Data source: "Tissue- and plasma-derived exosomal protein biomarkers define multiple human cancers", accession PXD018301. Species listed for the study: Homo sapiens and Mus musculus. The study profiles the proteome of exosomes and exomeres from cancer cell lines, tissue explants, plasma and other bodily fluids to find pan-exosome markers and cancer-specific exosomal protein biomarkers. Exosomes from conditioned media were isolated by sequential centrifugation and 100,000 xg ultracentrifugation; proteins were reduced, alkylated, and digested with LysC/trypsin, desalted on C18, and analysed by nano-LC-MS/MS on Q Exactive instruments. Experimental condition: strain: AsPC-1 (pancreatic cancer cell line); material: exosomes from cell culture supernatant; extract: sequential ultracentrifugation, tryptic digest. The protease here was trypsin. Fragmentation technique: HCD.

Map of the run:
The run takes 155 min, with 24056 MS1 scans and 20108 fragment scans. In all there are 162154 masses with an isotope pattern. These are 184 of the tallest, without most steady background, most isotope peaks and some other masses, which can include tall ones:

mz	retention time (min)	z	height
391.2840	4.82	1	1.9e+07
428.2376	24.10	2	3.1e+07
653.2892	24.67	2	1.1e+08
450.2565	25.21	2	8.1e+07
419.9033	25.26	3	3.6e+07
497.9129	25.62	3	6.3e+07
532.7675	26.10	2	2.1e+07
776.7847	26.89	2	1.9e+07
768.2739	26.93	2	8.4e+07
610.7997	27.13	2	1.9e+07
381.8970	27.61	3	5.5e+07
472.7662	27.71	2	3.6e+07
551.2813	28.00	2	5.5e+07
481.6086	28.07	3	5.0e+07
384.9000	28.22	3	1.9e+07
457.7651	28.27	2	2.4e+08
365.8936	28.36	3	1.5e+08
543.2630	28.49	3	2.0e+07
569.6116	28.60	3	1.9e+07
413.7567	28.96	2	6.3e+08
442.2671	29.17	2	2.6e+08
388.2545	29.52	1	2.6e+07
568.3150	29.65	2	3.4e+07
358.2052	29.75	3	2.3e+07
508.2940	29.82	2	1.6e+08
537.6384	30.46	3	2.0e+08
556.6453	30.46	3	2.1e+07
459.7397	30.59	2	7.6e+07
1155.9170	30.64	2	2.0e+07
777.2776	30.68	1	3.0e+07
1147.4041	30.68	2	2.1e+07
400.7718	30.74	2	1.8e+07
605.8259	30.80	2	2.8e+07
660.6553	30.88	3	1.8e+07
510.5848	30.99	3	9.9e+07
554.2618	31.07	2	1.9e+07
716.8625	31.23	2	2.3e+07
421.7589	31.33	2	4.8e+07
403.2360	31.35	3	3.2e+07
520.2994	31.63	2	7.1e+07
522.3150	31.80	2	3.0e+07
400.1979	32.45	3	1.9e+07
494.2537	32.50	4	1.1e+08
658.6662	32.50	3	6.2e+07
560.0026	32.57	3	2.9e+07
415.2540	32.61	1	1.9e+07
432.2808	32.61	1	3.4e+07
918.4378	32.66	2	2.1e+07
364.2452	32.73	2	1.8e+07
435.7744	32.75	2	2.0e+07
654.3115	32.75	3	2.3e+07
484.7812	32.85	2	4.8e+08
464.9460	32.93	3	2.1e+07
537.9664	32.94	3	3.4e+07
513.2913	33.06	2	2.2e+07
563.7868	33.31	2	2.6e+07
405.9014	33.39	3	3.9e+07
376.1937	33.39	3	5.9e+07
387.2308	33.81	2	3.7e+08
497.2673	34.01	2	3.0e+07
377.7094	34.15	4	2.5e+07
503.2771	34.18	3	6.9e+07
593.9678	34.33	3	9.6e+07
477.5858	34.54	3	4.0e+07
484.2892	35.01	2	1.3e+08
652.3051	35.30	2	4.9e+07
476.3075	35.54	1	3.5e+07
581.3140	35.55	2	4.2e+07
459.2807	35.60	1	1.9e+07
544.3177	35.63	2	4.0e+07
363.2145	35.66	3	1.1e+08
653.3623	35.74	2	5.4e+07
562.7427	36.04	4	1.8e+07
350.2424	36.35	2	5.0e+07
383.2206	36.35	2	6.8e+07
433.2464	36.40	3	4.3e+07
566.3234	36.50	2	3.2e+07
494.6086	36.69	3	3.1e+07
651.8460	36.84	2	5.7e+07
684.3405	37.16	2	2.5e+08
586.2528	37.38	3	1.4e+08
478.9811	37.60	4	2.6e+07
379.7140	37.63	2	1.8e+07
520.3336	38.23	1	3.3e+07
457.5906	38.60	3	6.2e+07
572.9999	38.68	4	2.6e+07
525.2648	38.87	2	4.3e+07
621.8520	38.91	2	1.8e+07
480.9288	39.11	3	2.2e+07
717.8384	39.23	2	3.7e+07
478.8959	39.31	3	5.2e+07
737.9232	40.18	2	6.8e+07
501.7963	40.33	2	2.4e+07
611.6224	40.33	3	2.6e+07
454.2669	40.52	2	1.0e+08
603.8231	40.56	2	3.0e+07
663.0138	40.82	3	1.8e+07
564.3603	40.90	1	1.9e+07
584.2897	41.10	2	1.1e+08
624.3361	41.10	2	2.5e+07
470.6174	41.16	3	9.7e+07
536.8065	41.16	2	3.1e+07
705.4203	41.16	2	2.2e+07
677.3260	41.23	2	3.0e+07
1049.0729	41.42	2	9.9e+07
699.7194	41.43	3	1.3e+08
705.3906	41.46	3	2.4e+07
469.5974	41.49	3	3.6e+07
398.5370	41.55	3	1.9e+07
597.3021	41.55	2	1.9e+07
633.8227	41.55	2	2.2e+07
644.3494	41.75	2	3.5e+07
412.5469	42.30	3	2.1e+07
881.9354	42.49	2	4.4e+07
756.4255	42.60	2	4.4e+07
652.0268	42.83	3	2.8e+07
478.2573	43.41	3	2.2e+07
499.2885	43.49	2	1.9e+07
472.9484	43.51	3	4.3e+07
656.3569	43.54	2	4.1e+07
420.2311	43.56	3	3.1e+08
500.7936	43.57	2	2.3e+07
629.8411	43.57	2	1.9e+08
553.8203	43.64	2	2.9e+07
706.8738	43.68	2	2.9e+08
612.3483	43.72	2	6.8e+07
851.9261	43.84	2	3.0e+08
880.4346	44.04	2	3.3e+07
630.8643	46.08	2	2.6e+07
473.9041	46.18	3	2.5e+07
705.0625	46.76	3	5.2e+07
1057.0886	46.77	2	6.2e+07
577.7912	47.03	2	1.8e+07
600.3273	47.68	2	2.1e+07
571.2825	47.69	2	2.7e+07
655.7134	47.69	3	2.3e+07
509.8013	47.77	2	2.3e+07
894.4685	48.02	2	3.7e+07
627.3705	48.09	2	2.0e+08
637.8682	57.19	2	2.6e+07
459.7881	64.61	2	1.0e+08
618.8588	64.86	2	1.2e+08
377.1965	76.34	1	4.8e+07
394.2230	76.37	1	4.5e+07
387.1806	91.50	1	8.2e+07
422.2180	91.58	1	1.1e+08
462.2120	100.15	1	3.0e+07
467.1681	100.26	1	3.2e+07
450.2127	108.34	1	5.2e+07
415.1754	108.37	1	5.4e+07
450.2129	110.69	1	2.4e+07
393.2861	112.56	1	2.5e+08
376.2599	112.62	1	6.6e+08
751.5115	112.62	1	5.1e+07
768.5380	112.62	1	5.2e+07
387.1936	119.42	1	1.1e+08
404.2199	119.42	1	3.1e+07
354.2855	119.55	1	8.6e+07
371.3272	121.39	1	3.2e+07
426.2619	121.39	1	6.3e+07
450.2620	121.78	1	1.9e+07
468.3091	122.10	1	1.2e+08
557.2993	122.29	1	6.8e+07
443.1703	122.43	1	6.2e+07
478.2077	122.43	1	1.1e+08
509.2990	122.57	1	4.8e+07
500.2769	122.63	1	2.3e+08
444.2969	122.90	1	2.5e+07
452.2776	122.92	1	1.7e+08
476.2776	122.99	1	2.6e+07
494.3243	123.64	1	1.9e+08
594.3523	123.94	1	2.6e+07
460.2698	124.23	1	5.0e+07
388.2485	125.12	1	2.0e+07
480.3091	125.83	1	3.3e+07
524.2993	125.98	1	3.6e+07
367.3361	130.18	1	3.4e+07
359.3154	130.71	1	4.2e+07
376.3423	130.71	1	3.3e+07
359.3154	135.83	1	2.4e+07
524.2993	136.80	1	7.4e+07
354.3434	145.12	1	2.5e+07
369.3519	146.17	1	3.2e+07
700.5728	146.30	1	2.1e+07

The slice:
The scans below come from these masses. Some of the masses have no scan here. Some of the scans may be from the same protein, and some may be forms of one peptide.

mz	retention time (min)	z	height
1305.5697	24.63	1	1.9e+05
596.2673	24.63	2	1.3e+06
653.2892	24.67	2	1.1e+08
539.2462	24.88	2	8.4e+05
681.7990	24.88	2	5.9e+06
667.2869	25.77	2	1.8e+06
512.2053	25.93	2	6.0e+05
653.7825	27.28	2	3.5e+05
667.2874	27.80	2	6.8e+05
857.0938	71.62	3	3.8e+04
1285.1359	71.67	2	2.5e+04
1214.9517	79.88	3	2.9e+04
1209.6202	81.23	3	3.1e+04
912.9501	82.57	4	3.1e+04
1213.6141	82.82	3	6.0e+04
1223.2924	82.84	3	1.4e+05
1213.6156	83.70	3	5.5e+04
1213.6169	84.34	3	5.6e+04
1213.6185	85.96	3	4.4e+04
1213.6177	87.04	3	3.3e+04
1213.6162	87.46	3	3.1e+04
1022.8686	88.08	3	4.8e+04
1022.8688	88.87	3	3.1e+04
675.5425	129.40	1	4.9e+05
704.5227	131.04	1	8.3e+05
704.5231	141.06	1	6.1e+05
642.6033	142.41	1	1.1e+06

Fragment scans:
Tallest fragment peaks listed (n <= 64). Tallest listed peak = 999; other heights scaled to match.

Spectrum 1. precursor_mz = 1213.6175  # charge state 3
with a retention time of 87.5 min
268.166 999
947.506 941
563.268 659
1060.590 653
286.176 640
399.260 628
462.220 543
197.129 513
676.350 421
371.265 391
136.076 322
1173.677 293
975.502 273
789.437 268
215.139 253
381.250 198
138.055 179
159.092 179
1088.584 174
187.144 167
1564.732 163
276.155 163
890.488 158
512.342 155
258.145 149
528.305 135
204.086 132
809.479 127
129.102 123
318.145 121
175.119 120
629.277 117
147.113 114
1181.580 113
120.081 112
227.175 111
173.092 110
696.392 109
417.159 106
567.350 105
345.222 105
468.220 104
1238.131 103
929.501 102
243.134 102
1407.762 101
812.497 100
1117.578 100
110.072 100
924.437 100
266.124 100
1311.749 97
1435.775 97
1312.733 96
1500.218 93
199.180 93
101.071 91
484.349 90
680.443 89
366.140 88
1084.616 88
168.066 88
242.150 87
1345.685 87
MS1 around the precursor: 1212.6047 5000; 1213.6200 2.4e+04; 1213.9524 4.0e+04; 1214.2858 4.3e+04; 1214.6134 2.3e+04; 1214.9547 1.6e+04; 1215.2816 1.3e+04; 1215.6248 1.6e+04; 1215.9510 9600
Peak labels:
immonium Q	101.071
immonium H	110.072
y1-H2O	129.102
y1	147.113
immonium W	159.092
internal TA	173.092
a2	187.144
b2-H2O	197.129
internal LI-CO	199.180
b2	215.139
internal LI	227.175
internal QL	242.150
internal IE	243.134
y2-H2O	258.145
internal HQ	266.124
b3-H2O	268.166
y2	276.155
b3	286.176
a4	371.265
b4-H2O	381.250
b4	399.260
internal TGEE	417.159
y4	462.220
a5	484.349
b5	512.342
y5	563.268
y6	676.350
y7	789.437
b8-H2O	809.479
y8	890.488
y9-H2O	929.501
y9	947.506
y10	1060.590
y11	1173.677
b13	1435.775
Best hit: LTALIESVLT[Formyl]THQPTWDDC[Carbamidomethyl]QQLLGTLLTGEEK
Confidence: 0.15
Runners-up: LTALIESVLTT[Formyl]HQPTWDDC[Carbamidomethyl]QQLLGTLLTGEEK, probability 0.15; LTALIESVLTTHQPT[Formyl]WDDC[Carbamidomethyl]QQLLGTLLTGEEK, probability 0.05

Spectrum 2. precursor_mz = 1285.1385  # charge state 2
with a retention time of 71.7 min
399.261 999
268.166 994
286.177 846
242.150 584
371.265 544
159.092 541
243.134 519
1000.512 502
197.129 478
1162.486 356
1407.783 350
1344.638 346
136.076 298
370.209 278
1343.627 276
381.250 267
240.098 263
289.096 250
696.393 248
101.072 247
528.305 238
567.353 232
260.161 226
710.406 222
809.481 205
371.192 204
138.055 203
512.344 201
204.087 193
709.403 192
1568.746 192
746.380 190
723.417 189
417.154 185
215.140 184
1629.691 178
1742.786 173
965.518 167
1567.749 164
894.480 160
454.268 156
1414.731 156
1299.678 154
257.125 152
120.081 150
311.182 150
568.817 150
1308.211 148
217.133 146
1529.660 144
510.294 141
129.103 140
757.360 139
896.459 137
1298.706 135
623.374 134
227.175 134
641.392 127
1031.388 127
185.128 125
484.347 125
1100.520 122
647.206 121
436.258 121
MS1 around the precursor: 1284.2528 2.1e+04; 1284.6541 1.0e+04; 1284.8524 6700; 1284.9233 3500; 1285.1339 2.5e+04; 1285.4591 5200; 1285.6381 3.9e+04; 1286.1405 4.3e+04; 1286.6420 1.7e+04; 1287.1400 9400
Peak labels:
immonium Q	101.072
immonium W	159.092
internal AL	185.128
b2-H2O	197.129
b2	215.140
internal LI	227.175
y2-H2O	242.150
y2-NH3	243.134
internal QQ	257.125
y2	260.161
b3-H2O	268.166
b3	286.177
internal C[Carbamidomethyl]Q	289.096
y3-H2O	370.209
y3-NH3	371.192
a4	371.265
b4-H2O	381.250
b4	399.261
internal C[Carbamidomethyl]QQ	417.154
a5	484.347
b5	512.344
b6-H2O	623.374
b6	641.392
b7-H2O	710.406
b8-H2O	809.481
y9	1162.486
b13	1407.783
y13	1629.691
y14	1742.786
Best hit: LTALIESVLTTHQPTWDDC[Carbamidomethyl]QQL
Confidence: 0.90

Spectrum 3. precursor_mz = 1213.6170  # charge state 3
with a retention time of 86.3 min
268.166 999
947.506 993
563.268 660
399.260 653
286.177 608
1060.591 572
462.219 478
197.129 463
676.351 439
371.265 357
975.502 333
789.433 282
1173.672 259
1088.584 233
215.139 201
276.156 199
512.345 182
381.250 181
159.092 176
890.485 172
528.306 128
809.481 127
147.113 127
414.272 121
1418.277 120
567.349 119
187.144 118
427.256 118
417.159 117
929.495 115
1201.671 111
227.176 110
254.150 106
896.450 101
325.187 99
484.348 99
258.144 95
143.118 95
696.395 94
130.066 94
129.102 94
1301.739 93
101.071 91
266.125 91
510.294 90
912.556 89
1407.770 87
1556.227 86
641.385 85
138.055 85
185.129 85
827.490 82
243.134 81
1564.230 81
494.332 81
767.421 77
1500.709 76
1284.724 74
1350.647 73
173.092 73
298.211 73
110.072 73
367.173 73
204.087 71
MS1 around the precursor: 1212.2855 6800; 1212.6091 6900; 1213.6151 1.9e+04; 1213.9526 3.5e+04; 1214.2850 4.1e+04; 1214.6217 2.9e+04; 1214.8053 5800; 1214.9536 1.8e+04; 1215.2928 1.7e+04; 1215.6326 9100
Peak labels: none
Best hit: no confident match

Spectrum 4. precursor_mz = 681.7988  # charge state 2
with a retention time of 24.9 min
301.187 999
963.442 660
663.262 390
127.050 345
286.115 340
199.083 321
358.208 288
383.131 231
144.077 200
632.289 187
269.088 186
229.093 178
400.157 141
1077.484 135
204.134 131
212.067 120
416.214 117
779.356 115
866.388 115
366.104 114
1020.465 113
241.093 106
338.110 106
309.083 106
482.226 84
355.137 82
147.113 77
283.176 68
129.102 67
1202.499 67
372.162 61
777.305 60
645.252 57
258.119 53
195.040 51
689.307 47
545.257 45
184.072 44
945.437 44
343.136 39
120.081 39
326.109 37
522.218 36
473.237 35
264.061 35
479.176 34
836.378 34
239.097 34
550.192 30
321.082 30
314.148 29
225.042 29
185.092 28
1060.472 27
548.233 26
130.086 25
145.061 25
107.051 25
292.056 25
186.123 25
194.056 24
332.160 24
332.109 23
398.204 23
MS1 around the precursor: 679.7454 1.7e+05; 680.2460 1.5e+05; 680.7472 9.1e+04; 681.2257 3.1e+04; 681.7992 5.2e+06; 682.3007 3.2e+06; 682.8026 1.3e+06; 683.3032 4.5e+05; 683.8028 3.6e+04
Peak labels:
immonium F	120.081
y1-H2O	129.102
y1-NH3	130.086
a1	144.077
y1	147.113
internal PS	185.092
y2-H2O	186.123
y2	204.134
internal NN	229.093
a2	258.119
b2-NH3	269.088
y3-H2O	283.176
b2	286.115
y3	301.187
internal PSF-H2O	314.148
internal SED	332.109
internal PSF	332.160
a3	372.162
b3-NH3	383.131
y4-H2O	398.204
b3	400.157
y4	416.214
internal FSED	479.176
y9++	482.226
y5	545.257
internal PSFSE	548.233
y6	632.289
internal PSFSED	663.262
y7	779.356
y8	866.388
y9-H2O	945.437
y9	963.442
y10	1077.484
Best hit: [Carbamidomethyl]-NNNPSFSEDPGK
Confidence: 0.60

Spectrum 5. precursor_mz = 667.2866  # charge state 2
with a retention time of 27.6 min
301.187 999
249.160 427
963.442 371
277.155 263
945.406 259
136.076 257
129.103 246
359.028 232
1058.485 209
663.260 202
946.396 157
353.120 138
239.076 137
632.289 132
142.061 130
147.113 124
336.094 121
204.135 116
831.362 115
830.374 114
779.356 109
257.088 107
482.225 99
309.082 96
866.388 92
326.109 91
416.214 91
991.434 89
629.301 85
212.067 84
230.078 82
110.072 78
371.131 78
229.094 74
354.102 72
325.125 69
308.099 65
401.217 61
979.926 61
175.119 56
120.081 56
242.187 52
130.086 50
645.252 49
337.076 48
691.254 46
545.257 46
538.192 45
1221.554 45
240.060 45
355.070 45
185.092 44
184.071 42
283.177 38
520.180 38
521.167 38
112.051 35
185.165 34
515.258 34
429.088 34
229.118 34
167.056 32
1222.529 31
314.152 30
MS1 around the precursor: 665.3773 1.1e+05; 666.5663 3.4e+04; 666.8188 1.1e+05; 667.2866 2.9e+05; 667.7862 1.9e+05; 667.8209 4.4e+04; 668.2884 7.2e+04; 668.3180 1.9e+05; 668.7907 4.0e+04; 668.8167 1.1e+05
Peak labels:
immonium F	120.081
y1-H2O	129.103
y1-NH3	130.086
y1	147.113
internal PS	185.092
y2	204.135
a2	229.094
b2-H2O	239.076
b2-NH3	240.060
b2	257.088
y3-H2O	283.177
y3	301.187
b3-H2O	353.120
b3-NH3	354.102
b3	371.131
y4	416.214
y9++	482.225
b5-NH3	538.192
y5	545.257
y6	632.289
internal PSFSED	663.260
y7	779.356
y8	866.388
y9	963.442
Best hit: [Formyl]-NNNPSFSEDPGK
Confidence: 0.60

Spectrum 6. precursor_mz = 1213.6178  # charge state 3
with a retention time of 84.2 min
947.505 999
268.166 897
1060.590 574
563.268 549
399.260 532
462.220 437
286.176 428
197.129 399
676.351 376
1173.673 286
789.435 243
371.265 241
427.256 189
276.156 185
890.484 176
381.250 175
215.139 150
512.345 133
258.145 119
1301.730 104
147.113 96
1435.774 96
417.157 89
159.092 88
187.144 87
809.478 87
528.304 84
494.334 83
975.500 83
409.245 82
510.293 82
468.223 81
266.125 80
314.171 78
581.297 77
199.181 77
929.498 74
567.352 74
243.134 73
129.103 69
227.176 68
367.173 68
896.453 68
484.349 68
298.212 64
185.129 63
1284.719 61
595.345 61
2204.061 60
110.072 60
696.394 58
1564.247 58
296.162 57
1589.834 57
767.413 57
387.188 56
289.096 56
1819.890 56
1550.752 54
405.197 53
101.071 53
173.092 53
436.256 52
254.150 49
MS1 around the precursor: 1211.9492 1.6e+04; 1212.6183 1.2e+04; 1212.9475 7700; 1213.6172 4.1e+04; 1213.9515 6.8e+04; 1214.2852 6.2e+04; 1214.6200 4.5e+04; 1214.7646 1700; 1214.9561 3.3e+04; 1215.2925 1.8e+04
Peak labels:
immonium Q	101.071
immonium H	110.072
y1-H2O	129.103
y1	147.113
immonium W	159.092
internal TA	173.092
internal AL	185.129
a2	187.144
b2-H2O	197.129
internal LI-CO	199.181
b2	215.139
internal LI	227.176
internal IE	243.134
y2-H2O	258.145
internal HQ	266.125
b3-H2O	268.166
y2	276.156
b3	286.176
internal C[Carbamidomethyl]Q	289.096
internal ALI	298.212
internal THQ	367.173
a4	371.265
b4-H2O	381.250
y3-H2O	387.188
b4	399.260
y3	405.197
internal C[Carbamidomethyl]QQ	417.157
internal ALIE	427.256
y4	462.220
a5	484.349
b5-H2O	494.334
b5	512.345
y5	563.268
y6	676.351
y7	789.435
b8-H2O	809.478
y8	890.484
y9-H2O	929.498
y9	947.505
y10	1060.590
y11	1173.673
y12	1301.730
b13	1435.774
y27++	1564.247
y14	1589.834
y16	1819.890
y19	2204.061
Best hit: LTALIESVLT[Formyl]THQPTWDDC[Carbamidomethyl]QQLLGTLLTGEEK
Confidence: 0.40
Runners-up: LTALIESVLTT[Formyl]HQPTWDDC[Carbamidomethyl]QQLLGTLLTGEEK, probability 0.35; LTALIES[Formyl]VLTTHQPTWDDC[Carbamidomethyl]QQLLGTLLTGEEK, probability 0.05

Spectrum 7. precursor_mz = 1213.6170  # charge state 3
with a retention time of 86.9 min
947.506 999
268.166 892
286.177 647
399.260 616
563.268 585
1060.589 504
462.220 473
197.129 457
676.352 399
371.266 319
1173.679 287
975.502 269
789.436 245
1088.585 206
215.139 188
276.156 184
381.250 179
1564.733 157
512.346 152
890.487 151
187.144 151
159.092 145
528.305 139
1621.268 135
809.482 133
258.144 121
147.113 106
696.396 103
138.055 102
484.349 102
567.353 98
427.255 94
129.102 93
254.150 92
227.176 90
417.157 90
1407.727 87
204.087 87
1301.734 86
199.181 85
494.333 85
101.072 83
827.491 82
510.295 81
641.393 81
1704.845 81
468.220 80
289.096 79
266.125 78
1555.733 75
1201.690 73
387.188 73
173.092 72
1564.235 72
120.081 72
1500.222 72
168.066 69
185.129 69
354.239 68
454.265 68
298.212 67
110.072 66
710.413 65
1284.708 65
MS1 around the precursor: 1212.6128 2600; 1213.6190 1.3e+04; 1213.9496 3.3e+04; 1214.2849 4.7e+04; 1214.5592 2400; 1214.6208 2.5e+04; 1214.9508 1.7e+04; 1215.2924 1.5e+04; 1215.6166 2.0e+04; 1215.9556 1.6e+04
Peak labels:
immonium Q	101.072
immonium H	110.072
y1-H2O	129.102
y1	147.113
immonium W	159.092
internal TA	173.092
internal AL	185.129
a2	187.144
b2-H2O	197.129
internal LI-CO	199.181
b2	215.139
internal LI	227.176
y2-H2O	258.144
internal HQ	266.125
b3-H2O	268.166
y2	276.156
b3	286.177
internal C[Carbamidomethyl]Q	289.096
internal ALI	298.212
a4	371.266
b4-H2O	381.250
y3-H2O	387.188
b4	399.260
internal C[Carbamidomethyl]QQ	417.157
internal ALIE	427.255
y4	462.220
a5	484.349
b5-H2O	494.333
b5	512.346
y5	563.268
b6	641.393
y6	676.352
b7-H2O	710.413
y7	789.436
b8-H2O	809.482
b8	827.491
y8	890.487
y9	947.506
y10	1060.589
y11	1173.679
y12-NH3	1284.708
y12	1301.734
y27-NH3++	1555.733
y15	1704.845
Best hit: LTALIESVLT[Formyl]THQPTWDDC[Carbamidomethyl]QQLLGTLLTGEEK
Confidence: 0.30
Runners-up: LTALIESVLTTHQPT[Formyl]WDDC[Carbamidomethyl]QQLLGTLLTGEEK, probability 0.30; LTALIESVLTT[Formyl]HQPTWDDC[Carbamidomethyl]QQLLGTLLTGEEK, probability 0.30

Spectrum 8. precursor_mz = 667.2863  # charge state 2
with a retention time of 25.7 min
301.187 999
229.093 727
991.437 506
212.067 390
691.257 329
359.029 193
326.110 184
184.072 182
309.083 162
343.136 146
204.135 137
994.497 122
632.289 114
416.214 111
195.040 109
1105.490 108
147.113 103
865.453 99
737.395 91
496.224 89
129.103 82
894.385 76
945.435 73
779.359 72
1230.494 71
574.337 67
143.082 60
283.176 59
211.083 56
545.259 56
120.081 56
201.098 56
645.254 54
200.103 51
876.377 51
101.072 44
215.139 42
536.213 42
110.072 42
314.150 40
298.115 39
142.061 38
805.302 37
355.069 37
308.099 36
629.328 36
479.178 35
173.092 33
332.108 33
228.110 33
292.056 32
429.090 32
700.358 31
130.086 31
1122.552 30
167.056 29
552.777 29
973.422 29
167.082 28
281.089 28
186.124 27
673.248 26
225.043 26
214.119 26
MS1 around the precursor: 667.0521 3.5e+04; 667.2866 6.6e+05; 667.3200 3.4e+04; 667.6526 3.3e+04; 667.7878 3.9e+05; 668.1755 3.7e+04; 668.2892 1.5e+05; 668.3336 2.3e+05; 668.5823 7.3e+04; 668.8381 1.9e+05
Peak labels:
immonium F	120.081
y1-H2O	129.103
y1-NH3	130.086
y1	147.113
y2-H2O	186.124
a2	201.098
y2	204.135
b2-H2O	211.083
b2-NH3	212.067
b2	229.093
y3-H2O	283.176
y3	301.187
b3-NH3	326.110
internal SED	332.108
b3	343.136
y4	416.214
internal S[Formyl]FSE	479.178
y9++	496.224
y5	545.259
y6	632.289
internal PS[Formyl]FSED	691.257
y7	779.359
y8-H2O	876.377
y8	894.385
y9-H2O	973.422
y9	991.437
y10	1105.490
Best hit: NNNPS[Formyl]FSEDPGK
Confidence: 0.90

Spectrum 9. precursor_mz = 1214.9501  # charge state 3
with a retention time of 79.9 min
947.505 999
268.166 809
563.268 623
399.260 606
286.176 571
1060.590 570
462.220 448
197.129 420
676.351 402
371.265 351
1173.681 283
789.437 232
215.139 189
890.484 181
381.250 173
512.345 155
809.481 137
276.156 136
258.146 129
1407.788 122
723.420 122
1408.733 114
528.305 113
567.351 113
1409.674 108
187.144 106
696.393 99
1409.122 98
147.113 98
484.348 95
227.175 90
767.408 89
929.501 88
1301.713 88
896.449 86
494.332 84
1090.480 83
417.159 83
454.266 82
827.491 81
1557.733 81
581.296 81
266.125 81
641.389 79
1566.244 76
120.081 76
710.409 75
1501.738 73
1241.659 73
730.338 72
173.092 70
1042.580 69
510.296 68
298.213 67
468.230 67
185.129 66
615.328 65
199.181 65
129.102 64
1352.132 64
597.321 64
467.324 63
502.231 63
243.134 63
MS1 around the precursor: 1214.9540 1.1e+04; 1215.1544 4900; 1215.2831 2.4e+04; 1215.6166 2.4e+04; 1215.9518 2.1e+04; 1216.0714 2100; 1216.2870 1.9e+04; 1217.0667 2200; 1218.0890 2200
Relative to scan 2, the neutral mass is about 1073.57 Da heavier. Shared peaks include scan 2's b2, b3, b4, b5, b6 and b13.
Peak labels:
y1-H2O	129.102
y1	147.113
internal TA	173.092
internal AL	185.129
a2	187.144
b2-H2O	197.129
internal LI-CO	199.181
b2	215.139
internal LI	227.175
internal IE	243.134
y2-H2O	258.146
internal HQ	266.125
b3-H2O	268.166
y2	276.156
b3	286.176
internal ALI	298.213
a4	371.265
b4-H2O	381.250
b4	399.260
internal TGEE	417.159
y4	462.220
a5	484.348
b5-H2O	494.332
b5	512.345
y5	563.268
b6	641.389
y6	676.351
b7-H2O	710.409
y7	789.437
b8-H2O	809.481
b8	827.491
y8	890.484
y9-H2O	929.501
y9	947.505
y10-H2O	1042.580
y10	1060.590
y11	1173.681
y23++	1352.132
b13	1407.788
y26++	1501.738
y27-NH3++	1557.733
y27++	1566.244
Best hit: LTALIESVLTTHQPTW[Dioxidation]DDC[Carbamidomethyl]QQLLGTLLTGEEK
Confidence: 0.80

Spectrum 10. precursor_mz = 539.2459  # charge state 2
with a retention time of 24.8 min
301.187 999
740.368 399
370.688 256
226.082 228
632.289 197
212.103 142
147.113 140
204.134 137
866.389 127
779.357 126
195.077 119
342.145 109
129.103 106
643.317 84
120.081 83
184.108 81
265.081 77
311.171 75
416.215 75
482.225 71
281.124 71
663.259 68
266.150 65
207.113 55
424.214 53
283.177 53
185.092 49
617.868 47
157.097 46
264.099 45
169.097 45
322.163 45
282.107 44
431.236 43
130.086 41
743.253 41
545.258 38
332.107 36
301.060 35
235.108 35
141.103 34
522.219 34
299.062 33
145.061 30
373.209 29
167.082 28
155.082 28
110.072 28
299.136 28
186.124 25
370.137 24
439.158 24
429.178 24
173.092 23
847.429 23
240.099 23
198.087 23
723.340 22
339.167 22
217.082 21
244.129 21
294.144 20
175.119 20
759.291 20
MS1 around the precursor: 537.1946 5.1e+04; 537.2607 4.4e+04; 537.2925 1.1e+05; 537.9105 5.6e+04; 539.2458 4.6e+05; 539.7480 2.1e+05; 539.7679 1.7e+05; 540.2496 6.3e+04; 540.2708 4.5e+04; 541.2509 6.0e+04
Against scan 8, the neutral mass is about 256.08 Da lighter. Recurring here: scan 8's y1, y2, y3, y4, y5, y6 and y7.
Peak labels:
immonium F	120.081
y1-H2O	129.103
y1-NH3	130.086
y1	147.113
internal PG	155.082
internal PS-CO	157.097
internal PS-H2O	167.082
a2	184.108
internal PS	185.092
y2-H2O	186.124
b2-NH3	195.077
y2	204.134
internal SF-CO	207.113
b2	212.103
internal SE	217.082
internal SF	235.108
b3-H2O	281.124
b3-NH3	282.107
y3-H2O	283.177
b3	299.136
y3	301.187
internal SED	332.107
y4	416.215
b4-NH3	429.178
y9++	482.225
y5	545.258
y6	632.289
internal PSFSED	663.259
b7-H2O	759.291
y7	779.357
y8	866.389
Best hit: NPSFSEDPGK
Confidence: 0.99

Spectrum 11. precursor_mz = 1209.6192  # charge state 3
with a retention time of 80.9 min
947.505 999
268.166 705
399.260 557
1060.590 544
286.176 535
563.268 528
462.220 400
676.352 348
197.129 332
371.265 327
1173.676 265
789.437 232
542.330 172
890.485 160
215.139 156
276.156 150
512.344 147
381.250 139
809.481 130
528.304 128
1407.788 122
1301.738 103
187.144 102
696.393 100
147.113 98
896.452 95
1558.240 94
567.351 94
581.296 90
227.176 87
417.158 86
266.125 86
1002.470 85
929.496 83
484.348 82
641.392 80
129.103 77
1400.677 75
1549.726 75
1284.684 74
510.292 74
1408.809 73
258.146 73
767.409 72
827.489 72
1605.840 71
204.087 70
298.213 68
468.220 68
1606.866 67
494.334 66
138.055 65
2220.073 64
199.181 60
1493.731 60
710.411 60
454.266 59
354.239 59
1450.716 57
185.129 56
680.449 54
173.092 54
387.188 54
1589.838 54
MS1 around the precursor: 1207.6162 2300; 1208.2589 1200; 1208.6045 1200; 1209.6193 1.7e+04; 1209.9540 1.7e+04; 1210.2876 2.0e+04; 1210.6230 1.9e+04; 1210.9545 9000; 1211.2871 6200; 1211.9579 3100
Compared with scan 2, this peptide measures about 1057.57 Da heavier. Recurring here: scan 2's b2, b3, b4, b5, b6 and b13.
Peak labels:
y1-H2O	129.103
y1	147.113
internal TA	173.092
internal AL	185.129
a2	187.144
b2-H2O	197.129
internal LI-CO	199.181
b2	215.139
internal LI	227.176
y2-H2O	258.146
internal HQ	266.125
b3-H2O	268.166
y2	276.156
b3	286.176
internal ALI	298.213
a4	371.265
b4-H2O	381.250
y3-H2O	387.188
b4	399.260
internal C[Carbamidomethyl]QQ	417.158
y4	462.220
internal TTHQ	468.220
a5	484.348
b5-H2O	494.334
b5	512.344
y5	563.268
b6	641.392
y6	676.352
b7-H2O	710.411
y7	789.437
b8-H2O	809.481
b8	827.489
y8	890.485
y9-H2O	929.496
y9	947.505
y17-H2O++	1002.470
y10	1060.590
y11	1173.676
y12	1301.738
y24++	1400.677
b13	1407.788
y26++	1493.731
y27-NH3++	1549.726
y27++	1558.240
Best hit: LTALIESVLTTHQPTW[Oxidation]DDC[Carbamidomethyl]QQLLGTLLTGEEK
Confidence: 0.60
Runners-up: LTALIESVLTTHQP[Oxidation]TWDDC[Carbamidomethyl]QQLLGTLLTGEEK, probability 0.15

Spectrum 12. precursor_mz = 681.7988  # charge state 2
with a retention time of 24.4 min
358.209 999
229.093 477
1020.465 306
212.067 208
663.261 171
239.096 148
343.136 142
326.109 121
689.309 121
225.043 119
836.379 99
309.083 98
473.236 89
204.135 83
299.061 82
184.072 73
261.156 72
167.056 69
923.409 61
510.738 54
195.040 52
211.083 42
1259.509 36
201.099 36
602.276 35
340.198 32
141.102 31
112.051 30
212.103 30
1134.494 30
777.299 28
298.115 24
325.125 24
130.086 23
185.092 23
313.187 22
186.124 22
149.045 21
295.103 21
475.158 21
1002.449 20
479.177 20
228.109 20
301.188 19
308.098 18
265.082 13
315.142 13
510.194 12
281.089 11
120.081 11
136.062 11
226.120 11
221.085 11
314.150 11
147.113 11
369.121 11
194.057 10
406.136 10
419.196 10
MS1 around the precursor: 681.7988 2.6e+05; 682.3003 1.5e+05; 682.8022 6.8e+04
Compared with scan 8, the neutral mass is about 29.03 Da heavier. The peaks in common include that scan's b2 and b3. Moved by the same mass, divided by the ion's charge: that scan's y8 to 923.409, y9 to 1020.465, y9++ to 510.738.
Peak labels:
immonium F	120.081
internal PS	185.092
y1-H2O	186.124
a2	201.099
y1	204.135
b2-H2O	211.083
b2-NH3	212.067
internal NP	212.103
b2	229.093
y2	261.156
a3	315.142
b3-H2O	325.125
b3-NH3	326.109
y3-H2O	340.198
b3	343.136
y3	358.209
internal PSFS	419.196
y4	473.236
internal FSED	479.177
b5-NH3	510.194
y9++	510.738
y5	602.276
internal PSFSED	663.261
y6	689.309
y7	836.379
y8	923.409
y9-H2O	1002.449
y9	1020.465
Best hit: NNNPSFSEDPGK[Carbamidomethyl]
Confidence: 0.65

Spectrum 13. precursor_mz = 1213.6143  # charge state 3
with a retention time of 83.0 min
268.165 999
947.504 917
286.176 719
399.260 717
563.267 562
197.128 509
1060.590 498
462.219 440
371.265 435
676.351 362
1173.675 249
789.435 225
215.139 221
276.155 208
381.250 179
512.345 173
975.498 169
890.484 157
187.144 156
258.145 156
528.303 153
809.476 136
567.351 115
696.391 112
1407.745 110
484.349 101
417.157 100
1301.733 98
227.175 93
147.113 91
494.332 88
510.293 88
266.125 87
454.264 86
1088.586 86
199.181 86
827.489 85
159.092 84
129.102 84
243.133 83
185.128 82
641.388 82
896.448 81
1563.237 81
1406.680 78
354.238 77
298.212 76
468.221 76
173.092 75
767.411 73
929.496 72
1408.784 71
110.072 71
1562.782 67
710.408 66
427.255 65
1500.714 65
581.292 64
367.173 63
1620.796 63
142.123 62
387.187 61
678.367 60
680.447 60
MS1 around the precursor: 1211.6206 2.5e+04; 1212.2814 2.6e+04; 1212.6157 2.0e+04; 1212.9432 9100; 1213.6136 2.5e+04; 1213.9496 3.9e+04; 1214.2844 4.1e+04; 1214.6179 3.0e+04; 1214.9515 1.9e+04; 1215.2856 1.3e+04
Peak labels:
immonium H	110.072
y1-H2O	129.102
y1	147.113
immonium W	159.092
internal TA	173.092
internal AL	185.128
a2	187.144
b2-H2O	197.128
internal LI-CO	199.181
b2	215.139
internal LI	227.175
internal IE	243.133
y2-H2O	258.145
internal HQ	266.125
b3-H2O	268.165
y2	276.155
b3	286.176
internal ALI	298.212
internal THQ	367.173
a4	371.265
b4-H2O	381.250
y3-H2O	387.187
b4	399.260
internal C[Carbamidomethyl]QQ	417.157
internal ALIE	427.255
y4	462.219
a5	484.349
b5-H2O	494.332
b5	512.345
y5	563.267
b6	641.388
y6	676.351
b7-H2O	710.408
y7	789.435
b8-H2O	809.476
b8	827.489
y8	890.484
y9-H2O	929.496
y9	947.504
y10	1060.590
y11	1173.675
y12	1301.733
y24++	1406.680
y28++	1620.796
Best hit: LTALIESVLT[Formyl]THQPTWDDC[Carbamidomethyl]QQLLGTLLTGEEK
Confidence: 0.30
Runners-up: LTALIESVLTTHQPT[Formyl]WDDC[Carbamidomethyl]QQLLGTLLTGEEK, probability 0.30; LTALIESVLTT[Formyl]HQPTWDDC[Carbamidomethyl]QQLLGTLLTGEEK, probability 0.30

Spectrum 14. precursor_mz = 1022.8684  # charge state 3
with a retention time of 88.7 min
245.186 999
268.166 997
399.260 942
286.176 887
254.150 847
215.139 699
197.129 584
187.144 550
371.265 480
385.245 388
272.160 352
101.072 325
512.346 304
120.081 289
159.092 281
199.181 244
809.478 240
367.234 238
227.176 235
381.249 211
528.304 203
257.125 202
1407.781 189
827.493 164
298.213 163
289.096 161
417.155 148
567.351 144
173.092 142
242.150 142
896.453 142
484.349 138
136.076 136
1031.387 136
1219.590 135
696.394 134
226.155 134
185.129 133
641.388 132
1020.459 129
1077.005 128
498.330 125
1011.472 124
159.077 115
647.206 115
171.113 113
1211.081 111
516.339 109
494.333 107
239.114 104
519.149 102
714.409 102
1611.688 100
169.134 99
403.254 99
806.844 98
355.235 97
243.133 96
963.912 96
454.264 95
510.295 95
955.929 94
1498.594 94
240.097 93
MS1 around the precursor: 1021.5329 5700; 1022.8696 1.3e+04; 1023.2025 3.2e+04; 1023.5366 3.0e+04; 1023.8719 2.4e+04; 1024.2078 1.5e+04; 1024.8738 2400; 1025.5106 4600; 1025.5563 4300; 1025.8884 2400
Against scan 2, this peptide measures about 497.32 Da heavier. The peaks in common include that scan's b2, b3, b4, b5, b6 and b13.
Peak labels:
immonium Q	101.072
internal GT	159.077
immonium W	159.092
internal LG	171.113
internal TA	173.092
internal AL	185.129
a2	187.144
b2-H2O	197.129
b2	215.139
y2-H2O	227.176
internal TH	239.114
internal QL	242.150
internal IE	243.133
y2	245.186
internal LGT-H2O	254.150
internal QQ	257.125
b3-H2O	268.166
internal LGT	272.160
b3	286.176
internal C[Carbamidomethyl]Q	289.096
internal ALI	298.213
internal QLL	355.235
a4	371.265
b4-H2O	381.249
y4-H2O	385.245
b4	399.260
y4	403.254
internal C[Carbamidomethyl]QQ	417.155
a5	484.349
b5-H2O	494.333
y5-H2O	498.330
b5	512.346
y5	516.339
internal DDC[Carbamidomethyl]Q	519.149
b6	641.388
b8-H2O	809.478
b8	827.493
b21-NH3++	1211.081
b21++	1219.590
b13	1407.781
Best hit: LTALIESVLTTHQPTWDDC[Carbamidomethyl]QQLLGTLL
Confidence: 0.90

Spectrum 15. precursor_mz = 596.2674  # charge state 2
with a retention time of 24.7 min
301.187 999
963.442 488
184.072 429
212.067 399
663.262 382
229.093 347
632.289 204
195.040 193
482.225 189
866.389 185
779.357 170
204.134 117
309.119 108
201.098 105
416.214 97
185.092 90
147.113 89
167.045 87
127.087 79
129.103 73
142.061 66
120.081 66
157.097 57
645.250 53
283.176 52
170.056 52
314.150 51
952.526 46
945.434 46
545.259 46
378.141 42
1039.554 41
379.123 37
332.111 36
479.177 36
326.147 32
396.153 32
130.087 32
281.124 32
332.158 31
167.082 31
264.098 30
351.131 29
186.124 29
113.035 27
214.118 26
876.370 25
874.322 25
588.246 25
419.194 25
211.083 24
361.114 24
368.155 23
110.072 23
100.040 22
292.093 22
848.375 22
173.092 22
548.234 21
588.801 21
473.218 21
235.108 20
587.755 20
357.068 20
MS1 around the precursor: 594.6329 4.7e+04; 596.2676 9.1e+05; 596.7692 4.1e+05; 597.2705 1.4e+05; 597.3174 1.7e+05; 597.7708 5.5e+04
Against scan 10, the neutral mass is about 114.04 Da heavier. Shared peaks include scan 10's y2, y3, y4, y5, y6, y7, y8 and y9++. Shifted by that mass: that scan's b2 to 326.147 (b3 here).
Peak labels:
immonium F	120.081
y1-H2O	129.103
y1-NH3	130.087
y1	147.113
internal PS-CO	157.097
internal PS-H2O	167.082
internal PS	185.092
y2-H2O	186.124
a2	201.098
y2	204.134
b2-H2O	211.083
b2-NH3	212.067
b2	229.093
internal SF	235.108
y3-H2O	283.176
y3	301.187
b3-NH3	309.119
internal PSF-H2O	314.150
b3	326.147
internal SED	332.111
internal PSF	332.158
b4-NH3	396.153
y4	416.214
internal PSFS	419.194
y9-H2O++	473.218
internal FSED	479.177
y9++	482.225
y5	545.259
internal PSFSE	548.234
parent-NH3++	587.755
y6	632.289
internal PSFSED	663.262
y7	779.357
y8-H2O	848.375
y8	866.389
b8-NH3	874.322
y9-H2O	945.434
y9	963.442
Best hit: NNPSFSEDPGK
Confidence: 0.99

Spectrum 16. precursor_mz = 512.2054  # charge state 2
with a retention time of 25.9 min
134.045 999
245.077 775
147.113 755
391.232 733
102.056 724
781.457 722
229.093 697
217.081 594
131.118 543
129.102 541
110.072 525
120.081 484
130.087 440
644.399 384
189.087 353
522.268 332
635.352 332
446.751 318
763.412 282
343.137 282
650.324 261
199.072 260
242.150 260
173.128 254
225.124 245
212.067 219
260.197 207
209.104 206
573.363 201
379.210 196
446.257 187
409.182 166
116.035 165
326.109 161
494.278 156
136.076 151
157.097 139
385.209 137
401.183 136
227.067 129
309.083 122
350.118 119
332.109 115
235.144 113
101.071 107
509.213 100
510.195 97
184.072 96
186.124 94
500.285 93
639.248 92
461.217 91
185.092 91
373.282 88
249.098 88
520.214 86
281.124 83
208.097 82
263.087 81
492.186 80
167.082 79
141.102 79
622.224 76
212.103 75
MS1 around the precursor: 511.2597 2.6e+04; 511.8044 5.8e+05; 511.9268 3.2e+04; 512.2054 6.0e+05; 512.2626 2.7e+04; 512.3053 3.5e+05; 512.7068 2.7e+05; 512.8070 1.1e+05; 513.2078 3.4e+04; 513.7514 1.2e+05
Peak labels:
immonium E	102.056
y1-H2O	116.035
immonium F	120.081
y1	134.045
b2-NH3	212.067
b2	229.093
y2-H2O	245.077
y2	263.087
b3-NH3	326.109
y3-H2O	332.109
b3	343.137
y3	350.118
b5-H2O	509.213
b5-NH3	510.195
Best hit: NNNPSFSED
Confidence: 0.98

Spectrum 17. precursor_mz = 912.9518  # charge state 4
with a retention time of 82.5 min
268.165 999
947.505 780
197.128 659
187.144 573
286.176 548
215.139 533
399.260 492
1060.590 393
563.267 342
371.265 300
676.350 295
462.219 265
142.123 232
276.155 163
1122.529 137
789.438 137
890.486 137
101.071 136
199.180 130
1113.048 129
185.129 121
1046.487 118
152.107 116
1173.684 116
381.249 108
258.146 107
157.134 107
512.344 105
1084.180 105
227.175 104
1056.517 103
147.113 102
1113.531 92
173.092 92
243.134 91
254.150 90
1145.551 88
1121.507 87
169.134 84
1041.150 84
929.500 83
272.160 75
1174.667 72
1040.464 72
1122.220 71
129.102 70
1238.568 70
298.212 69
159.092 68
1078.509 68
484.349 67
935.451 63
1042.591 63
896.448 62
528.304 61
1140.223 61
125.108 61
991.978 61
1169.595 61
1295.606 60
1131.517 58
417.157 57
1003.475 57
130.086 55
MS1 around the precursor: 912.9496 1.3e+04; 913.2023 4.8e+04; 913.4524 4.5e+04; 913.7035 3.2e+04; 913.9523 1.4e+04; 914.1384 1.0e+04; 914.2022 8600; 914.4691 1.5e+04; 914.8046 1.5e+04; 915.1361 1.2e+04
Relative to scan 14, the neutral mass is about 582.19 Da heavier. Recurring here: scan 14's b2, b3, b4 and b5.
Peak labels:
immonium Q	101.071
y1-H2O	129.102
y1-NH3	130.086
y1	147.113
internal AL-CO	157.134
immonium W	159.092
internal TA	173.092
internal AL	185.129
a2	187.144
b2-H2O	197.128
internal LI-CO	199.180
b2	215.139
internal LI	227.175
internal IE	243.134
internal LGT-H2O	254.150
y2-H2O	258.146
b3-H2O	268.165
internal LGT	272.160
y2	276.155
b3	286.176
internal ALI	298.212
a4	371.265
b4-H2O	381.249
b4	399.260
internal C[Carbamidomethyl]QQ	417.157
y4	462.219
a5	484.349
b5	512.344
y5	563.267
y6	676.350
y7	789.438
y8	890.486
y9-H2O	929.500
y9	947.505
y26+++	1003.475
y27+++	1046.487
y10	1060.590
y28+++	1084.180
y19++	1121.507
y30+++	1145.551
b21++	1238.568
Best hit: LTALIESVLTTHQPTWDDC[Carbamidomethyl]QQLLGTLLTGEEK plus a calcium ion in place of two protons (+37.947 Da), site not determined
Confidence: 0.90

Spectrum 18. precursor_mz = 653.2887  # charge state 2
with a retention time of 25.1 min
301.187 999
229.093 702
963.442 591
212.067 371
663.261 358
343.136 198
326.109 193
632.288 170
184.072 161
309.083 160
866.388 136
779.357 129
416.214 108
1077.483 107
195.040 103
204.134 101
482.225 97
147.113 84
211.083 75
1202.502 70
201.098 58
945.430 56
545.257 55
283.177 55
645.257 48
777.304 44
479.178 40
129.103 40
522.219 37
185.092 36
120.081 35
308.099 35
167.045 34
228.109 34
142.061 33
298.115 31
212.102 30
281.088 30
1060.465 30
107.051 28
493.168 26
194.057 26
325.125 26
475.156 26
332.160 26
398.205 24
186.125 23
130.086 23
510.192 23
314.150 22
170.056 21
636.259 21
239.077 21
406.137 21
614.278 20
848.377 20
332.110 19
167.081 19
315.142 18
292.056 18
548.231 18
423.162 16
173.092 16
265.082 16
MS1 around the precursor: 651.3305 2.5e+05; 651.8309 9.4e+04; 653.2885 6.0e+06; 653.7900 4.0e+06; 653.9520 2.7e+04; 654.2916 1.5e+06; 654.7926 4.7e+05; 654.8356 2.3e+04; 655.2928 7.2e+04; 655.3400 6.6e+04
Relative to scan 8, this peptide measures about 28.00 Da lighter. Shared peaks include that scan's b3, y1, y2, y3, y4, y5, y6 and y7. Moved by the same mass, divided by the ion's charge: that scan's y8 to 866.388, y9 to 963.442, y9++ to 482.225, y10 to 1077.483.
Peak labels:
immonium F	120.081
y1-H2O	129.103
y1-NH3	130.086
y1	147.113
internal PS-H2O	167.081
internal PS	185.092
y2-H2O	186.125
a2	201.098
y2	204.134
b2-H2O	211.083
b2-NH3	212.067
internal NP	212.102
b2	229.093
y3-H2O	283.177
y3	301.187
internal PSF-H2O	314.150
a3	315.142
b3-H2O	325.125
b3-NH3	326.109
internal SED	332.110
internal PSF	332.160
b3	343.136
y4-H2O	398.205
y4	416.214
b4-NH3	423.162
internal FSED	479.178
y9++	482.225
b5-NH3	510.192
y5	545.257
internal PSFSE	548.231
y6-H2O	614.278
y6	632.288
internal PSFSED	663.261
y7	779.357
y8-H2O	848.377
y8	866.388
y9-H2O	945.430
y9	963.442
y10-NH3	1060.465
y10	1077.483
Best hit: NNNPSFSEDPGK
Confidence: 0.99

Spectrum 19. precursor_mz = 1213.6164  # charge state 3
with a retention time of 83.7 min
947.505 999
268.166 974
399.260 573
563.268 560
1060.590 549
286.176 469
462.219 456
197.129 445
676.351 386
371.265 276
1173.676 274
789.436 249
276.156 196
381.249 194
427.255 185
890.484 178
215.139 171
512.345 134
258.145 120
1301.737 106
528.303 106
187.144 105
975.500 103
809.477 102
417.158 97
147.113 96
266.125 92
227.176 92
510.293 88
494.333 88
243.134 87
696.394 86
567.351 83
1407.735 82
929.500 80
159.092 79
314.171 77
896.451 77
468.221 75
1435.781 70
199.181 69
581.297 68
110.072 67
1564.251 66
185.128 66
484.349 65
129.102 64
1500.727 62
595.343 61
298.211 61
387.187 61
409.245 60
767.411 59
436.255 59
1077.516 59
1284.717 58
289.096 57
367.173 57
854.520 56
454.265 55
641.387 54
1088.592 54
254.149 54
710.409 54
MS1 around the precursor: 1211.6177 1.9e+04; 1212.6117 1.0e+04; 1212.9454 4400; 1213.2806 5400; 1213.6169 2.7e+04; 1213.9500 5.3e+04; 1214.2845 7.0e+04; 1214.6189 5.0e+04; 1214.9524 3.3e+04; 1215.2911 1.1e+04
Peak labels:
immonium H	110.072
y1-H2O	129.102
y1	147.113
immonium W	159.092
internal AL	185.128
a2	187.144
b2-H2O	197.129
internal LI-CO	199.181
b2	215.139
internal LI	227.176
internal IE	243.134
y2-H2O	258.145
internal HQ	266.125
b3-H2O	268.166
y2	276.156
b3	286.176
internal C[Carbamidomethyl]Q	289.096
internal ALI	298.211
internal THQ	367.173
a4	371.265
b4-H2O	381.249
y3-H2O	387.187
b4	399.260
internal C[Carbamidomethyl]QQ	417.158
internal ALIE	427.255
y4	462.219
a5	484.349
b5-H2O	494.333
b5	512.345
y5	563.268
b6	641.387
y6	676.351
b7-H2O	710.409
y7	789.436
b8-H2O	809.477
y8	890.484
y9-H2O	929.500
y9	947.505
y10	1060.590
y11	1173.676
y12-NH3	1284.717
y12	1301.737
b13	1435.781
y27++	1564.251
Best hit: LTALIESVLT[Formyl]THQPTWDDC[Carbamidomethyl]QQLLGTLLTGEEK
Confidence: 0.40
Runners-up: LTALIESVLTT[Formyl]HQPTWDDC[Carbamidomethyl]QQLLGTLLTGEEK, probability 0.40

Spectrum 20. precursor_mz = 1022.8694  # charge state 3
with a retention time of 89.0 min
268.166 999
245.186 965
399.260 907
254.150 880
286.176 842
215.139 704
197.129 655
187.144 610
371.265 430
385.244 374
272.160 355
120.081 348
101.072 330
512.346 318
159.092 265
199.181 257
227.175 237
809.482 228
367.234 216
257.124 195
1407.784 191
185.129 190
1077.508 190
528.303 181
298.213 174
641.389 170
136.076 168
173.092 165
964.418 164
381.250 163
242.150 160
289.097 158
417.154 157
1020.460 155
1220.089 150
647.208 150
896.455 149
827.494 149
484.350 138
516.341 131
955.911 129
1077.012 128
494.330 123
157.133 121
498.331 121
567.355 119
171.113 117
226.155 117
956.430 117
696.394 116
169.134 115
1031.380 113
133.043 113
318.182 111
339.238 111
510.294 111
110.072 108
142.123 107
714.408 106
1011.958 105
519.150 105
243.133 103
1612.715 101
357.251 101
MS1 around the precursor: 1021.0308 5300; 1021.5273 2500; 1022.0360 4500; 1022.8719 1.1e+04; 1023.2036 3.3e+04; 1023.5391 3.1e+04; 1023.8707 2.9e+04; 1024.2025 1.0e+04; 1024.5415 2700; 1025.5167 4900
The same precursor as scan 14 and at about the same time. Shared peaks include that scan's b3, b4, b5, b6, b8, b13, y2 and y5.
Peak labels:
immonium Q	101.072
immonium H	110.072
immonium C(cam)	133.043
internal AL-CO	157.133
immonium W	159.092
internal LG	171.113
internal TA	173.092
internal AL	185.129
a2	187.144
b2-H2O	197.129
b2	215.139
y2-H2O	227.175
internal QL	242.150
internal IE	243.133
y2	245.186
internal LGT-H2O	254.150
internal QQ	257.124
b3-H2O	268.166
internal LGT	272.160
b3	286.176
internal C[Carbamidomethyl]Q	289.097
internal ALI	298.213
a4	371.265
b4-H2O	381.250
y4-H2O	385.244
b4	399.260
internal C[Carbamidomethyl]QQ	417.154
a5	484.350
b5-H2O	494.330
y5-H2O	498.331
b5	512.346
y5	516.341
internal DDC[Carbamidomethyl]Q	519.150
b6	641.389
b8-H2O	809.482
b8	827.494
b13	1407.784
Best hit: LTALIESVLTTHQPTWDDC[Carbamidomethyl]QQLLGTLL
Confidence: 0.90

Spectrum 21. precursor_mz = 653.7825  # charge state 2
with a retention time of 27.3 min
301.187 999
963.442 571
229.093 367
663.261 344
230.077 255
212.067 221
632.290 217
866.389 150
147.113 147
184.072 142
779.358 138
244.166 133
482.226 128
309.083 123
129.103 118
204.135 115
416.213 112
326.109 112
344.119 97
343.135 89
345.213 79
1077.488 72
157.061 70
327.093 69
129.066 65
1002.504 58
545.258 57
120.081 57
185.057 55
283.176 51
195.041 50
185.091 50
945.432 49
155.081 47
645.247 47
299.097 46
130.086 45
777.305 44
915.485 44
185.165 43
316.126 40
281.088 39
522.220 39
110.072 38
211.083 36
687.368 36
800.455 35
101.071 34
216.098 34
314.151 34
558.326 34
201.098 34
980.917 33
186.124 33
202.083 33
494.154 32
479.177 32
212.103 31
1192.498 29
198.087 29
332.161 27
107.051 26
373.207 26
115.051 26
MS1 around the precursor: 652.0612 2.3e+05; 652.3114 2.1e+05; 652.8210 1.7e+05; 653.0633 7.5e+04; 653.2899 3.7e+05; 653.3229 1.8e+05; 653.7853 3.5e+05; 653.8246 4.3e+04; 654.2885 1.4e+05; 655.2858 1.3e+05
Peak labels:
immonium F	120.081
y1-H2O	129.103
y1-NH3	130.086
y1	147.113
internal PG	155.081
internal PS	185.091
y2-H2O	186.124
a2	202.083
y2	204.135
b2-H2O	212.067
internal NP	212.103
b2	230.077
y3-H2O	283.176
y3	301.187
internal PSF-H2O	314.151
a3	316.126
b3-H2O	326.109
b3-NH3	327.093
internal PSF	332.161
b3	344.119
y4	416.213
internal FSED	479.177
y9++	482.226
y5	545.258
y6	632.290
internal PSFSED	663.261
y7	779.358
y8	866.389
y9-H2O	945.432
y9	963.442
y10	1077.488
Best hit: NN[Deamidated]NPSFSEDPGK
Confidence: 0.45
Runners-up: NNN[Deamidated]PSFSEDPGK, probability 0.40; N[Deamidated]NNPSFSEDPGK, probability 0.15

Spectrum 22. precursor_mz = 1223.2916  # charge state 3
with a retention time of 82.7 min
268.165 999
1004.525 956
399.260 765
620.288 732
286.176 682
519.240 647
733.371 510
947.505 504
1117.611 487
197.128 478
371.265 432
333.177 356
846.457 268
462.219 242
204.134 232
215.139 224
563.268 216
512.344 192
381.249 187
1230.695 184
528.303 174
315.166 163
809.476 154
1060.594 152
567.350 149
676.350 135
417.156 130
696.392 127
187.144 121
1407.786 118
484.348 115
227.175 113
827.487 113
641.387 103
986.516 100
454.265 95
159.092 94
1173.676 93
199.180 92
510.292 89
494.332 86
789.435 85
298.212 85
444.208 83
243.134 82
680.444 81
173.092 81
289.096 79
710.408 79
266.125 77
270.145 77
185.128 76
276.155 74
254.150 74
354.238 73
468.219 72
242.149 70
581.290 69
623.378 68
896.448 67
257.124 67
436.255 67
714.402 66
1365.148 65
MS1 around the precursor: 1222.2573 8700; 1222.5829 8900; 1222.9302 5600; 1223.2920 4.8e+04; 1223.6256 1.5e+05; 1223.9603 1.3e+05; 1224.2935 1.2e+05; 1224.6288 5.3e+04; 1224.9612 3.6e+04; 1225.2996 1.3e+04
Against scan 17, this peptide measures about 19.07 Da heavier. Shared peaks include scan 17's b2, b3, b4 and b5.
Peak labels:
immonium W	159.092
internal TA	173.092
internal AL	185.128
a2	187.144
b2-H2O	197.128
internal LI-CO	199.180
y1	204.134
b2	215.139
internal LI	227.175
internal QL	242.149
internal IE	243.134
internal QQ	257.124
internal HQ	266.125
b3-H2O	268.165
b3	286.176
internal C[Carbamidomethyl]Q	289.096
internal ALI	298.212
y2-H2O	315.166
y2	333.177
a4	371.265
b4-H2O	381.249
b4	399.260
internal C[Carbamidomethyl]QQ	417.156
y3-H2O	444.208
y3	462.219
internal TTHQ	468.219
a5	484.348
b5-H2O	494.332
b5	512.344
y4	519.240
y5	620.288
b6-H2O	623.378
b6	641.387
b7-H2O	710.408
y6	733.371
b8-H2O	809.476
b8	827.487
y7	846.457
y8	947.505
y9-H2O	986.516
y9	1004.525
y10	1117.611
y11	1230.695
b13	1407.786
Best hit: LTALIESVLTTHQPTWDDC[Carbamidomethyl]QQLLGTLLTGEEK[Carbamidomethyl]
Confidence: 0.55
Runners-up: LTALIESVLTTHQPTWDDC[Carbamidomethyl]QQLLGTLLTGEE[Carbamidomethyl]K, probability 0.15

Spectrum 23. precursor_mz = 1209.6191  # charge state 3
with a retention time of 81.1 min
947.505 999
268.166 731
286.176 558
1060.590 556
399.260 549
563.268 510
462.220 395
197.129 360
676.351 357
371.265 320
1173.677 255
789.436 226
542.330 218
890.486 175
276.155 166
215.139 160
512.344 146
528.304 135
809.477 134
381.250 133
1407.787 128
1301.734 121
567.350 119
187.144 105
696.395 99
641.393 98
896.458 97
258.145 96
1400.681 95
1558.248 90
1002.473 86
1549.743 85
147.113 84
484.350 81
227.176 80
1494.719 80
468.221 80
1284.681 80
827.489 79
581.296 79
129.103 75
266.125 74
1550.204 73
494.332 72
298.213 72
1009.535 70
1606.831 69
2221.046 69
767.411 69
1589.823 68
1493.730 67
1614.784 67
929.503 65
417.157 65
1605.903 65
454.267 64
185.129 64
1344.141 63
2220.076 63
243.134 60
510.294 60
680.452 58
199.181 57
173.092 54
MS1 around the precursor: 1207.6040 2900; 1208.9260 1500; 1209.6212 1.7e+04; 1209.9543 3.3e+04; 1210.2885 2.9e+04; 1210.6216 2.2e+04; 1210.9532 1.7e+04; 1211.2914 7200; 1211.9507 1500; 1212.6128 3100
Compared with scan 17, the neutral mass is about 21.94 Da lighter. Shared peaks include scan 17's y2, y4, y5, y6, y7, y8, y9 and y10.
Peak labels:
y1-H2O	129.103
y1	147.113
internal TA	173.092
internal AL	185.129
a2	187.144
b2-H2O	197.129
internal LI-CO	199.181
b2	215.139
internal LI	227.176
internal IE	243.134
y2-H2O	258.145
internal HQ	266.125
b3-H2O	268.166
y2	276.155
b3	286.176
internal ALI	298.213
a4	371.265
b4-H2O	381.250
b4	399.260
internal C[Carbamidomethyl]QQ	417.157
y4	462.220
internal TTHQ	468.221
a5	484.350
b5-H2O	494.332
b5	512.344
y5	563.268
b6	641.393
y6	676.351
y7	789.436
b8-H2O	809.477
b8	827.489
y8	890.486
y9-H2O	929.503
y9	947.505
y17-H2O++	1002.473
y10	1060.590
y11	1173.677
y12	1301.734
y23++	1344.141
y24++	1400.681
b13	1407.787
y26++	1493.730
y27-NH3++	1549.743
y27++	1558.248
y14	1589.823
y28++	1614.784
Best hit: LTALIESVLTTHQPTW[Oxidation]DDC[Carbamidomethyl]QQLLGTLLTGEEK
Confidence: 0.65
Runners-up: LTALIESVLTTHQP[Oxidation]TWDDC[Carbamidomethyl]QQLLGTLLTGEEK, probability 0.05

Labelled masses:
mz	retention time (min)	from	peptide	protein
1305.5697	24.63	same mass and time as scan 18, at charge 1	NNNPSFSEDPGK	Gag-Pol polyprotein (Q1KYL9)
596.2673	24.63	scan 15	NNPSFSEDPGK	Gag-Pol polyprotein (Q1KYL9)
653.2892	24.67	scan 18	NNNPSFSEDPGK	Gag-Pol polyprotein (Q1KYL9)
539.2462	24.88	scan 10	NPSFSEDPGK	Gag-Pol polyprotein (Q1KYL9)
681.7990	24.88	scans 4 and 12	NNNPSFSEDPGK[Carbamidomethyl] (uncertain)	Gag-Pol polyprotein (Q1KYL9), if the peptide is right
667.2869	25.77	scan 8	NNNPS[Formyl]FSEDPGK	Gag-Pol polyprotein (Q1KYL9)
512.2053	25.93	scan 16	NNNPSFSED	Gag-Pol polyprotein (Q1KYL9)
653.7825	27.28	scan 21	NN[Deamidated]NPSFSEDPGK (site uncertain)	Gag-Pol polyprotein (Q1KYL9)
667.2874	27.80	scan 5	[Formyl]-NNNPSFSEDPGK (uncertain)	Gag-Pol polyprotein (Q1KYL9), if the peptide is right
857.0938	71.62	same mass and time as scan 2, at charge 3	LTALIESVLTTHQPTWDDC[Carbamidomethyl]QQL	Gag-Pol polyprotein (Q1KYL9)
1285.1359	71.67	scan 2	LTALIESVLTTHQPTWDDC[Carbamidomethyl]QQL	Gag-Pol polyprotein (Q1KYL9)
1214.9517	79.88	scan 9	LTALIESVLTTHQPTW[Dioxidation]DDC[Carbamidomethyl]QQLLGTLLTGEEK (uncertain)	Gag-Pol polyprotein (Q1KYL9), if the peptide is right
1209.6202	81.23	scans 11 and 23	LTALIESVLTTHQPTW[Oxidation]DDC[Carbamidomethyl]QQLLGTLLTGEEK (uncertain)	Gag-Pol polyprotein (Q1KYL9), if the peptide is right
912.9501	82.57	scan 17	LTALIESVLTTHQPTWDDC[Carbamidomethyl]QQLLGTLLTGEEK, carrying a calcium ion in place of two protons (+37.947 Da) at an undetermined site	Gag-Pol polyprotein (Q1KYL9)
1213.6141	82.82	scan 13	LTALIESVLT[Formyl]THQPTWDDC[Carbamidomethyl]QQLLGTLLTGEEK (site uncertain)	Gag-Pol polyprotein (Q1KYL9)
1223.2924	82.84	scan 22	LTALIESVLTTHQPTWDDC[Carbamidomethyl]QQLLGTLLTGEEK[Carbamidomethyl] (uncertain)	Gag-Pol polyprotein (Q1KYL9), if the peptide is right
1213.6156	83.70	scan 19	LTALIESVLT[Formyl]THQPTWDDC[Carbamidomethyl]QQLLGTLLTGEEK (only a guess)	Gag-Pol polyprotein (Q1KYL9), if the peptide is right
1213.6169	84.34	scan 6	LTALIESVLT[Formyl]THQPTWDDC[Carbamidomethyl]QQLLGTLLTGEEK (site uncertain)	Gag-Pol polyprotein (Q1KYL9)
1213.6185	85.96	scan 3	no label	-
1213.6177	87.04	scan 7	LTALIESVLT[Formyl]THQPTWDDC[Carbamidomethyl]QQLLGTLLTGEEK (site uncertain)	Gag-Pol polyprotein (Q1KYL9)
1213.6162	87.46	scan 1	LTALIESVLT[Formyl]THQPTWDDC[Carbamidomethyl]QQLLGTLLTGEEK (only a guess)	Gag-Pol polyprotein (Q1KYL9), if the peptide is right
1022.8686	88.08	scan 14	LTALIESVLTTHQPTWDDC[Carbamidomethyl]QQLLGTLL	Gag-Pol polyprotein (Q1KYL9)
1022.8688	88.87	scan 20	LTALIESVLTTHQPTWDDC[Carbamidomethyl]QQLLGTLL	Gag-Pol polyprotein (Q1KYL9)
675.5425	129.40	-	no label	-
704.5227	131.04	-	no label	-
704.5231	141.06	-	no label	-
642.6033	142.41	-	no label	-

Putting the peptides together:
- Scans 2, 6, 7, 8, 10, 13, 14, 15, 16, 17, 18, 20 and 21: 7 peptides of Gag-Pol polyprotein (Q1KYL9, Mus musculus). These scans cover residues 239-282 of its 1734 residues. Scans 1, 4, 5, 9, 11, 12, 19, 22 and 23 may belong here too.